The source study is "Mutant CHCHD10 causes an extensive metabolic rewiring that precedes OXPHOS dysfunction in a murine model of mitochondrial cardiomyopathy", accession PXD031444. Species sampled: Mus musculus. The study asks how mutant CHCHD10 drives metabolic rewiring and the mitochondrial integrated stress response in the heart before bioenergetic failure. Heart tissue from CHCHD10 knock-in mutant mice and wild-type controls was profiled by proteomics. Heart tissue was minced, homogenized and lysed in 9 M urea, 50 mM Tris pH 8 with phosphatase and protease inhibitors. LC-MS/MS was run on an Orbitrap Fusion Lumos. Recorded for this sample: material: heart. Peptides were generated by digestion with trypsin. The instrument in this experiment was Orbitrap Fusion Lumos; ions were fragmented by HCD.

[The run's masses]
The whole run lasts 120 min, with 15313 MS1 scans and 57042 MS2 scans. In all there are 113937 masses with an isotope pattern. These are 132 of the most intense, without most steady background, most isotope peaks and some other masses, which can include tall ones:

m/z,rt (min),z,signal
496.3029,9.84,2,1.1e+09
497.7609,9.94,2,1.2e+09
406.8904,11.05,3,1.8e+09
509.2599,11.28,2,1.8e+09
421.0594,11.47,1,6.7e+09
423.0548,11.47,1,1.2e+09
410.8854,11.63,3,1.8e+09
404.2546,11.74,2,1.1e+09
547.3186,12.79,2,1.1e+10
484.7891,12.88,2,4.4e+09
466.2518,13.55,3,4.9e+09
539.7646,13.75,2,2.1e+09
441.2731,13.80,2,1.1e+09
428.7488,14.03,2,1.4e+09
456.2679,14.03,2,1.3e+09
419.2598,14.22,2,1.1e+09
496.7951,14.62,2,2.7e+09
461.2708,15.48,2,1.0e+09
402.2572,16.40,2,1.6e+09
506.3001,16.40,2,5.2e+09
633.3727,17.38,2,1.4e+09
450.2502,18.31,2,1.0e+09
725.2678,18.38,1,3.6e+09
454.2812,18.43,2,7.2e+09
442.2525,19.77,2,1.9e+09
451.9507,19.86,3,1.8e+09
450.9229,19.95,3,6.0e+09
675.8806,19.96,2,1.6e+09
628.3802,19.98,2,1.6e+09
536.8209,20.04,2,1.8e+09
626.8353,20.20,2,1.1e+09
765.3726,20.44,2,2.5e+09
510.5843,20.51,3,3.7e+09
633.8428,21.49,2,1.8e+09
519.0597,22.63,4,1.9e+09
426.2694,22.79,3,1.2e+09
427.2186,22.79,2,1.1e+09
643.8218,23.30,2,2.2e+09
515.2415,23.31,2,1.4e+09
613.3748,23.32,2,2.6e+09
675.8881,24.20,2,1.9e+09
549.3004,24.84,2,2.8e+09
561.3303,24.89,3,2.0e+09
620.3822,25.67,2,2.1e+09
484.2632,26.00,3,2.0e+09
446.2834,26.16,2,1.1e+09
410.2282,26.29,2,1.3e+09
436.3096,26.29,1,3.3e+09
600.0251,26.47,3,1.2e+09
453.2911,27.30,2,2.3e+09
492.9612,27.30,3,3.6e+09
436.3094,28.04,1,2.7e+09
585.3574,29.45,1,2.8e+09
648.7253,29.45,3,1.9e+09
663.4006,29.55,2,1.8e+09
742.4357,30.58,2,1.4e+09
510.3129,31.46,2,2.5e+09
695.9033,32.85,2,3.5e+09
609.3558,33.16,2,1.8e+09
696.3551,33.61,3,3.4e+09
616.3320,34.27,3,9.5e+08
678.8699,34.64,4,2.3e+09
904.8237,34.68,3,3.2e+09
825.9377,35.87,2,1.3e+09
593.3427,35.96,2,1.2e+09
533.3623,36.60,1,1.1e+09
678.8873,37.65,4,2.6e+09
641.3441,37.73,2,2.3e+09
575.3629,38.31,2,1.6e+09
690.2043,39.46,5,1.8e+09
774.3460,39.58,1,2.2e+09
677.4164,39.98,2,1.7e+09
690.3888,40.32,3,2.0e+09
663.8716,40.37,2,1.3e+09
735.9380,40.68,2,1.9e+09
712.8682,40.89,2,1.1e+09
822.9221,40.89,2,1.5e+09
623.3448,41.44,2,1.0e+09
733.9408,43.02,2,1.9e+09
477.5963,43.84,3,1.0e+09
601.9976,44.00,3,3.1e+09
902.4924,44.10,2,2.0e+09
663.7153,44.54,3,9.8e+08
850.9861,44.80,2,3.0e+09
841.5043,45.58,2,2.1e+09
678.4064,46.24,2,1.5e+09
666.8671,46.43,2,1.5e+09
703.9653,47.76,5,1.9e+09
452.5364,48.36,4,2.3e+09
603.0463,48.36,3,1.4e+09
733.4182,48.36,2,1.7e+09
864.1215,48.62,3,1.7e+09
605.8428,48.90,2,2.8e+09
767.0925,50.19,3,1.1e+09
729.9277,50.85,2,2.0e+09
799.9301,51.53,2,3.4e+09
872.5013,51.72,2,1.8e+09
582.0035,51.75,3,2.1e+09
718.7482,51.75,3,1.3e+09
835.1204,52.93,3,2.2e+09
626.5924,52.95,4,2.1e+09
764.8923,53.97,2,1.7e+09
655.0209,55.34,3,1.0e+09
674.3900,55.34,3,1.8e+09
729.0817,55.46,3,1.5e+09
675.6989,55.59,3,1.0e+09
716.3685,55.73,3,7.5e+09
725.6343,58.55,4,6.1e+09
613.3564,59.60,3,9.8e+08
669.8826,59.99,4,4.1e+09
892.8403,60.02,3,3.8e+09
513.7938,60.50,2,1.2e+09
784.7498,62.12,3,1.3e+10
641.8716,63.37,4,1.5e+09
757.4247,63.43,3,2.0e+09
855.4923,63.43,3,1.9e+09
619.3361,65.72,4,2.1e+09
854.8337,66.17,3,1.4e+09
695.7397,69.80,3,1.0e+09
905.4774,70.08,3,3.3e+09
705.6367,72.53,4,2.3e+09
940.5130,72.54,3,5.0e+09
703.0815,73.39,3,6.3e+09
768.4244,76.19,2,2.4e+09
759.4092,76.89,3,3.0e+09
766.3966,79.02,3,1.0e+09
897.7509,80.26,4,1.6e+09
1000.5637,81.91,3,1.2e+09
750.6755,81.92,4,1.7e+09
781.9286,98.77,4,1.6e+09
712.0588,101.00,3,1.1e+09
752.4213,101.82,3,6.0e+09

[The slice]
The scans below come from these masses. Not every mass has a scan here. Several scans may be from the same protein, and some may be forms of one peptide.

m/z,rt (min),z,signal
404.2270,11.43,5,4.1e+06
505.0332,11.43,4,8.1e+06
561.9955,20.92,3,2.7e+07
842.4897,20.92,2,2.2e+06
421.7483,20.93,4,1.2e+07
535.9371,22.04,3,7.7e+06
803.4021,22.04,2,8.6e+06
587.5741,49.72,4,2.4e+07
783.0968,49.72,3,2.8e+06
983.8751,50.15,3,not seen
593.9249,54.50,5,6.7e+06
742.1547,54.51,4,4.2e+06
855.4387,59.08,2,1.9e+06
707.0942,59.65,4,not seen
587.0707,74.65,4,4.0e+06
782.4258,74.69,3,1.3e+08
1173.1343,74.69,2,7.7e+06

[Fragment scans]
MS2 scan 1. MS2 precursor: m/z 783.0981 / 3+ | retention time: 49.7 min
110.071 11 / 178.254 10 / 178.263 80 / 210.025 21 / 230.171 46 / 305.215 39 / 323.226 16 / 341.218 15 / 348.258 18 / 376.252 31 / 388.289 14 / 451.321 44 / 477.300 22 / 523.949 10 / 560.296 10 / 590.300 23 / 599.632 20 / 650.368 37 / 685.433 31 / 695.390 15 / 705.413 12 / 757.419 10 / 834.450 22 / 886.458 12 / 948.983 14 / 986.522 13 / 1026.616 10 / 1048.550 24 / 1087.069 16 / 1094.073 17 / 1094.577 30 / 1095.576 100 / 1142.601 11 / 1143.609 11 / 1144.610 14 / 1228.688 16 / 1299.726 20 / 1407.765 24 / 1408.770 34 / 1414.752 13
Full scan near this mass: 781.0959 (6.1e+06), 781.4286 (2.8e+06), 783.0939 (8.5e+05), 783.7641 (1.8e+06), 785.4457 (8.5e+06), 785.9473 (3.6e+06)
Assignment: (tmtpro)-ATVEEVDAAMNARPHK(tmtpro)
Probability: 0.99
Protein: Heterogeneous nuclear ribonucleoprotein A1 (Hnrnpa1, P49312)
Marked peaks: 110.071 (immonium H), 305.215 (tag ion), 348.258 (a1), 376.252 (b1), 451.321 (y1), 477.300 (b2), 650.368 (y9++), 685.433 (y3), 705.413 (b4), 757.419 (y11++), 834.450 (b5), 886.458 (y13++), 948.983 (b15++), 986.522 (y15++), 1026.616 (y6), 1048.550 (b7), 1228.688 (y8), 1299.726 (y9), 1414.752 (y10)

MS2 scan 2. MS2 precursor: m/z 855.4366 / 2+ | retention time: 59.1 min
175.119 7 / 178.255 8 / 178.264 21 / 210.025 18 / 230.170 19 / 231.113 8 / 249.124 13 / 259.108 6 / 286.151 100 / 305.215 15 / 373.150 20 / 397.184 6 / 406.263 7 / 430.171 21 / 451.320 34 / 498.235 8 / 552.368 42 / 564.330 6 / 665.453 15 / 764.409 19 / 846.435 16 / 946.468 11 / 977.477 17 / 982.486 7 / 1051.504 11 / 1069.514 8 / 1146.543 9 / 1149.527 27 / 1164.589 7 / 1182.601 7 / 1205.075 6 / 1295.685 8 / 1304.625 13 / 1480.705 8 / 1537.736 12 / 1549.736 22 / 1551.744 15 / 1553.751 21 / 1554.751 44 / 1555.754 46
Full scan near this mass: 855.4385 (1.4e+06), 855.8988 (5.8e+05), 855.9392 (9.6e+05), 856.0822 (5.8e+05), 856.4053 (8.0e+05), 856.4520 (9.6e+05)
Assignment: (tmtpro)-TGTAEMSSILEE(-h2o)R
Probability: 0.80
Next best: (tmtpro)-TGTAEMSSILE(-h2o)ER 0.10
The fragments leave the site open.
Protein: ATP synthase F(1) complex subunit alpha, mitochondrial (Atp5f1a, Q03265)
Marked peaks (best match): 175.119 (y1), 286.151 (y2), 305.215 (tag ion), 397.184 (y3-H2O), 406.263 (b1), 564.330 (b3), 764.409 (b5), 846.435 (precursor-H2O++), 946.468 (y8), 982.486 (b7), 1051.504 (b8-H2O), 1069.514 (b8), 1146.543 (y10), 1164.589 (b9-H2O), 1182.601 (b9), 1295.685 (b10), 1304.625 (y12)

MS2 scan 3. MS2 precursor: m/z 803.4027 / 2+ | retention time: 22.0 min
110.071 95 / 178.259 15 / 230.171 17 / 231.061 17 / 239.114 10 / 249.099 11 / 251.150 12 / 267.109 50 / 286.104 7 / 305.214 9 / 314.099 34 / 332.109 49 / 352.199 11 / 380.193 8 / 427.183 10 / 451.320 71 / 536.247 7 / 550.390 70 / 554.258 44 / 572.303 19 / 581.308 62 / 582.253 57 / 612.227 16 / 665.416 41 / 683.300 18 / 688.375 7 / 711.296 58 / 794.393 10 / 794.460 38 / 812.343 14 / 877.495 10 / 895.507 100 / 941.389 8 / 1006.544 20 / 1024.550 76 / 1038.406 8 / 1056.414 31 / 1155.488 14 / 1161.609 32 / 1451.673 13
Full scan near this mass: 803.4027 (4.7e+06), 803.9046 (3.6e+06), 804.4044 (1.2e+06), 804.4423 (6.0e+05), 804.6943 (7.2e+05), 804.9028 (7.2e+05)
Assignment: DDTLHETEDVK(tmtpro)
Probability: 0.99
Protein: Cytochrome b-c1 complex subunit 7 (Uqcrb, Q9D855)
Marked peaks: 110.071 (immonium H), 231.061 (b2), 239.114 (internal-HE-CO), 249.099 (internal-HE-H2O), 251.150 (internal-LH), 267.109 (internal-HE), 305.214 (tag ion), 314.099 (b3-H2O), 332.109 (b3), 352.199 (internal-TLH), 380.193 (internal-LHE), 427.183 (b4-H2O), 451.320 (y1), 550.390 (y2), 554.258 (a5), 572.303 (y7-H2O++), 581.308 (y7++), 582.253 (b5), 665.416 (y3), 683.300 (a6), 688.375 (y9++), 711.296 (b6), 794.393 (precursor-H2O++), 794.460 (y4), 812.343 (b7), 877.495 (y5-H2O), 895.507 (y5), 941.389 (b8), 1006.544 (y6-H2O), 1024.550 (y6), 1038.406 (b9-H2O), 1056.414 (b9), 1155.488 (b10), 1161.609 (y7)

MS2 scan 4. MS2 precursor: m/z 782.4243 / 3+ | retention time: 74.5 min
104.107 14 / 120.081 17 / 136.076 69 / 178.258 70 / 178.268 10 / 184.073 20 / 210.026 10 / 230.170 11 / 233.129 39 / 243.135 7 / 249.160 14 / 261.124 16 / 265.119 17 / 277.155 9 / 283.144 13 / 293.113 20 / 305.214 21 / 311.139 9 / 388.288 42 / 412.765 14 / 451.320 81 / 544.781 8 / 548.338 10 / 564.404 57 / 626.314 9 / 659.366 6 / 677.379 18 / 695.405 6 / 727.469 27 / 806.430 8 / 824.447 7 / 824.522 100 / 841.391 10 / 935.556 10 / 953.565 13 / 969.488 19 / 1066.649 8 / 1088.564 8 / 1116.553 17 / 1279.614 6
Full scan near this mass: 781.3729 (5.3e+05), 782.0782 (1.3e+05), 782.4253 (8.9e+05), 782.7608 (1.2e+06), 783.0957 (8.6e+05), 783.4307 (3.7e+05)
Assignment: YEEDK(tmtpro)FYLEPYLK(tmtpro)
Probability: 0.99
Protein: Cytochrome b-c1 complex subunit 7 (Uqcrb, Q9D855)
Marked peaks: 120.081 (immonium F), 136.076 (immonium Y), 233.129 (internal-PY-CO), 243.135 (internal-LE), 249.160 (internal-YL-CO), 261.124 (internal-PY), 265.119 (a2), 277.155 (internal-YL), 283.144 (internal-FY-CO), 293.113 (b2), 305.214 (tag ion), 311.139 (internal-FY), 412.765 (y4++), 451.320 (y1), 548.338 (internal-DK(tmtpro)), 564.404 (y2), 659.366 (internal-EDK(tmtpro)-H2O), 677.379 (internal-EDK(tmtpro)), 695.405 (internal-DK(tmtpro)F), 727.469 (y3), 824.447 (internal-EDK(tmtpro)F), 824.522 (y4), 935.556 (y5-H2O), 953.565 (y5), 969.488 (b5), 1066.649 (y6), 1088.564 (a6), 1116.553 (b6), 1279.614 (b7)

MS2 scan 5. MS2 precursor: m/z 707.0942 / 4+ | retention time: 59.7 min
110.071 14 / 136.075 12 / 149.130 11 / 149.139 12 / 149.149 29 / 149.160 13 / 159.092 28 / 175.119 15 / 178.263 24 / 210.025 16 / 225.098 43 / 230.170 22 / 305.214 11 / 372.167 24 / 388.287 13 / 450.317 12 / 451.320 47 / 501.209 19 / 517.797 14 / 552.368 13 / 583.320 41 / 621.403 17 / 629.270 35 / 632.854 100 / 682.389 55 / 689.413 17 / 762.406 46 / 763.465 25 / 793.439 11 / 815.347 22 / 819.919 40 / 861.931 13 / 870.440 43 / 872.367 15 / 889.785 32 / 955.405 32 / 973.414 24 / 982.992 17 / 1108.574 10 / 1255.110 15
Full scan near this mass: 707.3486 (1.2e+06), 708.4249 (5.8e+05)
Assignment: SHFEQWGTLTDC(cam)VVMRDPNTK(tmtpro)
Probability: 0.90
Protein: Heterogeneous nuclear ribonucleoprotein A1 (Hnrnpa1, P49312)
Marked peaks: 110.071 (immonium H), 159.092 (immonium W), 225.098 (b2), 305.214 (tag ion), 372.167 (b3), 451.320 (y1), 501.209 (b4), 517.797 (y6++), 552.368 (y2), 583.320 (y7++), 629.270 (b5), 632.854 (y8++), 682.389 (y9++), 762.406 (y10++), 763.465 (y4), 815.347 (b6), 819.919 (y11++), 861.931 (y12-NH3++), 870.440 (y12++), 872.367 (b7), 955.405 (b8-H2O), 973.414 (b8)

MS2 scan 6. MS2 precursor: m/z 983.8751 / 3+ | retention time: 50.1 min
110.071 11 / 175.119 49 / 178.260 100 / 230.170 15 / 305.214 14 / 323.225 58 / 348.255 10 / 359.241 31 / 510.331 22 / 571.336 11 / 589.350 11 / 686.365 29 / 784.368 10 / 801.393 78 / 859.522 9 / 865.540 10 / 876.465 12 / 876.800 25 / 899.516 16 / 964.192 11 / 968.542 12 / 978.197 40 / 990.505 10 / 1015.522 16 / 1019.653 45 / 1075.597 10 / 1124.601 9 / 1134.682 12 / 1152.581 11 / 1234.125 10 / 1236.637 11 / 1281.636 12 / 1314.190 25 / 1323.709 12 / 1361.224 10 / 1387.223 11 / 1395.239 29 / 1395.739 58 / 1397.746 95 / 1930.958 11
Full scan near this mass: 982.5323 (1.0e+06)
Assignment: (tmtpro)-LGLMRDDTLHETEDVK(tmtpro)EAIR
Probability: 0.90
Protein: Cytochrome b-c1 complex subunit 7 (Uqcrb, Q9D855)
Marked peaks: 110.071 (immonium H), 175.119 (y1), 305.214 (tag ion), 359.241 (y3), 510.331 (y6++), 978.197 (precursor-NH3+++), 1015.522 (b15++), 1019.653 (y6), 1134.682 (y7), 1930.958 (b14)

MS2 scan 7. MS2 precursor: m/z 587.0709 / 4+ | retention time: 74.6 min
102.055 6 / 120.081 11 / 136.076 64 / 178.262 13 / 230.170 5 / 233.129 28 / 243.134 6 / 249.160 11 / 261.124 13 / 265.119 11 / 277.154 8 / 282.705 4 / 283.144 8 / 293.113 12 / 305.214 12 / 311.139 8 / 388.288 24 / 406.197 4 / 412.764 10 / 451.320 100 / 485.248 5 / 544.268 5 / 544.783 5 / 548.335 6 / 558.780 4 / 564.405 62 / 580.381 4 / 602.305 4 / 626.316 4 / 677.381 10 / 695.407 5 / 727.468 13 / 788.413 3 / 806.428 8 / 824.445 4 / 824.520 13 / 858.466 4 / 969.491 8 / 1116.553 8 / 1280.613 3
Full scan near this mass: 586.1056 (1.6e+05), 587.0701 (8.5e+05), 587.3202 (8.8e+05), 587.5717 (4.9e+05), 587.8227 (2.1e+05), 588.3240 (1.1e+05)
Same neutral mass as scan 4, in a different charge state and at about the same time. Recurring here: that scan's b2, b5, b6, y1, y2, y3, y4 and y4++.
Assignment: YEEDK(tmtpro)FYLEPYLK(tmtpro)
Probability: 0.99
Protein: Cytochrome b-c1 complex subunit 7 (Uqcrb, Q9D855)
Marked peaks: 102.055 (immonium E), 120.081 (immonium F), 136.076 (immonium Y), 233.129 (internal-PY-CO), 243.134 (internal-LE), 249.160 (internal-YL-CO), 261.124 (internal-PY), 265.119 (a2), 277.154 (internal-YL), 282.705 (y2++), 283.144 (internal-FY-CO), 293.113 (b2), 305.214 (tag ion), 311.139 (internal-FY), 406.197 (internal-YLE), 412.764 (y4++), 451.320 (y1), 485.248 (b5++), 548.335 (internal-DK(tmtpro)), 558.780 (b6++), 564.405 (y2), 580.381 (internal-K(tmtpro)F), 677.381 (internal-EDK(tmtpro)), 695.407 (internal-DK(tmtpro)F), 727.468 (y3), 806.428 (internal-EEDK(tmtpro)), 824.445 (internal-EDK(tmtpro)F), 824.520 (y4), 858.466 (internal-DK(tmtpro)FY), 969.491 (b5), 1116.553 (b6)

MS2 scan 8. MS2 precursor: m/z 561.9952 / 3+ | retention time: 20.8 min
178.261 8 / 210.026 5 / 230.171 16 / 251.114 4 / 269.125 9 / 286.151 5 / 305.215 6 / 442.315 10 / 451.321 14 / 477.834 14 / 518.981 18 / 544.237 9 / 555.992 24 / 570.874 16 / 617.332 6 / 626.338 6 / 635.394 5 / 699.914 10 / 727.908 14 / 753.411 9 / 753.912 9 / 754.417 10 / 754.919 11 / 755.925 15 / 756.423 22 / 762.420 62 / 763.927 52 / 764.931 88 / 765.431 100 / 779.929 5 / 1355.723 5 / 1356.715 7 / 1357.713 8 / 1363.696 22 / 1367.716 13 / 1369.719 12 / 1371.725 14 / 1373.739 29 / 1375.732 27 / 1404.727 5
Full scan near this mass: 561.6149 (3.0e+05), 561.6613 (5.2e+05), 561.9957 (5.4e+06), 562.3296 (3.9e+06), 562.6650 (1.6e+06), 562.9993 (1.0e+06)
Assignment: EREEWAK(tmtpro)K(tmtpro)
Probability: 0.99
Protein: Cytochrome b-c1 complex subunit 7 (Uqcrb, Q9D855)
Marked peaks: 269.125 (b2-NH3), 286.151 (b2), 305.215 (tag ion), 442.315 (y2++), 451.321 (y1), 477.834 (y3++), 518.981 (y7+++), 544.237 (b4), 555.992 (precursor-H2O+++), 570.874 (y4++), 617.332 (b7++), 635.394 (y5++), 699.914 (y6++)

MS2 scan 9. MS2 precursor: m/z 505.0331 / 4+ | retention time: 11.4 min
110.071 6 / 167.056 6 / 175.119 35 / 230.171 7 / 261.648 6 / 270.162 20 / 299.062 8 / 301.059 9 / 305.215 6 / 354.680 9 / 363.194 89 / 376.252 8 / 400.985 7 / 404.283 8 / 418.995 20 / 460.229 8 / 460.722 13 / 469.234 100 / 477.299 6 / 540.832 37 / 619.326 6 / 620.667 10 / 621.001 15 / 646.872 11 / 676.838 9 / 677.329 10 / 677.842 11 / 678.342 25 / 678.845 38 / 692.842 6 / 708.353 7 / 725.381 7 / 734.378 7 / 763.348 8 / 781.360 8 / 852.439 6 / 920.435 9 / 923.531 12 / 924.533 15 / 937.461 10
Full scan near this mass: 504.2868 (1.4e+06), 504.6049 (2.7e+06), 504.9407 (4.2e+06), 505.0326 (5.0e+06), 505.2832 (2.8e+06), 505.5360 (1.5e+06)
Assignment: (tmtpro)-VK(tmtpro)EDPDGEHARR
Probability: 0.90
Protein: Heterogeneous nuclear ribonucleoprotein M (Hnrnpm, Q9D0E1)
Marked peaks: 110.071 (immonium H), 175.119 (y1), 261.648 (y4-NH3++), 270.162 (y4++), 305.215 (tag ion), 354.680 (y6-NH3++), 363.194 (y6++), 404.283 (b1), 460.229 (y8-H2O++), 460.722 (y8-NH3++), 469.234 (y8++), 540.832 (b4++), 646.872 (b6++), 708.353 (y6-NH3), 725.381 (y6), 920.435 (y8-NH3), 937.461 (y8)

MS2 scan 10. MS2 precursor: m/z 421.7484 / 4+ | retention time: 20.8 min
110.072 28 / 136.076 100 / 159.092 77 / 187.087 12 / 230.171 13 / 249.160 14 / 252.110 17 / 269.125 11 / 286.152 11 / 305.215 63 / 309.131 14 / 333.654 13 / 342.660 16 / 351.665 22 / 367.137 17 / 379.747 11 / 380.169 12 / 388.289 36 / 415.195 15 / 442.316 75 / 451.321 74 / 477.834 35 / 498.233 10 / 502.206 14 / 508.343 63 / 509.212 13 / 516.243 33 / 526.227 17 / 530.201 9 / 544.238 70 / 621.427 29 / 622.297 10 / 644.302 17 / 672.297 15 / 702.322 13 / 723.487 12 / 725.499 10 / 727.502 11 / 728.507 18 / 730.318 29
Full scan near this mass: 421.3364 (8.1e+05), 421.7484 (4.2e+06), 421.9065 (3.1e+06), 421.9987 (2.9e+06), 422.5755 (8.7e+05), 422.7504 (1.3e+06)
Same neutral mass as scan 8, at another charge and at about the same time. The peaks in common include that scan's b2, b4, y1, y2++ and y3++.
Assignment: EREEWAK(tmtpro)K(tmtpro)
Probability: 0.99
Protein: Cytochrome b-c1 complex subunit 7 (Uqcrb, Q9D855)
Marked peaks: 159.092 (immonium W), 269.125 (b2-NH3), 286.152 (b2), 305.215 (tag ion), 415.195 (b3), 442.316 (y2++), 451.321 (y1), 477.834 (y3++), 516.243 (a4), 526.227 (b4-H2O), 544.238 (b4), 702.322 (a5), 730.318 (b5)

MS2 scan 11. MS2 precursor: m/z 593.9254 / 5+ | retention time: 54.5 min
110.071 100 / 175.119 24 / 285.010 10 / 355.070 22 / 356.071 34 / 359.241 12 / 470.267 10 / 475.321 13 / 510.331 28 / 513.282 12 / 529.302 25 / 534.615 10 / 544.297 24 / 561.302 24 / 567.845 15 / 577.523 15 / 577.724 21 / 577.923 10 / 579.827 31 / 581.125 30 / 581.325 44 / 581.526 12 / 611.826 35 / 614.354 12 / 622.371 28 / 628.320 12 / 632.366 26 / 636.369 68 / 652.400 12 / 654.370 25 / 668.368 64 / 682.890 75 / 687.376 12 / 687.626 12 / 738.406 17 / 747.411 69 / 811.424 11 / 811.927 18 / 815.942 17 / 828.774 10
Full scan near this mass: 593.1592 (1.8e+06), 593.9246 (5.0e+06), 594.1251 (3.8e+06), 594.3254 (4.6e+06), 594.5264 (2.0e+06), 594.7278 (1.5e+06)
Compared with scan 6, the neutral mass is about 15.99 Da heavier. Recurring here: scan 6's y1, y3 and y6++.
Assignment: (tmtpro)-LGLM(ox)RDDTLHETEDVK(tmtpro)EAIR
Probability: 0.99
Protein: Cytochrome b-c1 complex subunit 7 (Uqcrb, Q9D855)
Marked peaks: 110.071 (immonium H), 175.119 (y1), 359.241 (y3), 475.321 (b2), 510.331 (y6++), 534.615 (b11+++), 544.297 (y11+++), 561.302 (b7++), 567.845 (y7++), 581.125 (precursor-CH4SO^5), 581.325 (precursor-CH4SO^5 13C), 581.526 (precursor-CH4SO^5 13C2), 611.826 (b8++), 632.366 (y8++), 668.368 (b9++), 682.890 (y9++), 738.406 (y10-H2O++), 747.411 (y10++), 815.942 (y11++)

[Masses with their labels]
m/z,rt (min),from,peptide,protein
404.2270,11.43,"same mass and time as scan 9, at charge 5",(tmtpro)-VK(tmtpro)EDPDGEHARR,Hnrnpm
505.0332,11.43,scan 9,(tmtpro)-VK(tmtpro)EDPDGEHARR,Hnrnpm
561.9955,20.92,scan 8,EREEWAK(tmtpro)K(tmtpro),Uqcrb
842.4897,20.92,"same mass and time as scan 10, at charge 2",EREEWAK(tmtpro)K(tmtpro),Uqcrb
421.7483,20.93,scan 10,EREEWAK(tmtpro)K(tmtpro),Uqcrb
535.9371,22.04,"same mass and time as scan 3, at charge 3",DDTLHETEDVK(tmtpro),Uqcrb
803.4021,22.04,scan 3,DDTLHETEDVK(tmtpro),Uqcrb
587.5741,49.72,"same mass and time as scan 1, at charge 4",(tmtpro)-ATVEEVDAAMNARPHK(tmtpro),Hnrnpa1
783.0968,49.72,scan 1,(tmtpro)-ATVEEVDAAMNARPHK(tmtpro),Hnrnpa1
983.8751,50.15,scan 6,(tmtpro)-LGLMRDDTLHETEDVK(tmtpro)EAIR,Uqcrb
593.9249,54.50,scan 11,(tmtpro)-LGLM(ox)RDDTLHETEDVK(tmtpro)EAIR,Uqcrb
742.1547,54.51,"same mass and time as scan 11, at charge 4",(tmtpro)-LGLM(ox)RDDTLHETEDVK(tmtpro)EAIR,Uqcrb
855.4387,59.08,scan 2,(tmtpro)-TGTAEMSSILEE(-h2o)R (site uncertain),Atp5f1a
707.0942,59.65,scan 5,SHFEQWGTLTDC(cam)VVMRDPNTK(tmtpro),Hnrnpa1
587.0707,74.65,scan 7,YEEDK(tmtpro)FYLEPYLK(tmtpro),Uqcrb
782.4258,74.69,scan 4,YEEDK(tmtpro)FYLEPYLK(tmtpro),Uqcrb
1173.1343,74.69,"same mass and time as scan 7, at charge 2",YEEDK(tmtpro)FYLEPYLK(tmtpro),Uqcrb

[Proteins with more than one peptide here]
- Scans 1 and 5: 2 peptides of Heterogeneous nuclear ribonucleoprotein A1 (Hnrnpa1, P49312). These scans cover residues 32-52 and 63-78 of its 320 residues.
- Scans 3, 4, 6, 7, 8, 10 and 11: 4 peptides of Cytochrome b-c1 complex subunit 7 (Uqcrb, Q9D855). These scans cover residues 30-49, 84-96 and 104-111 of its 111 residues.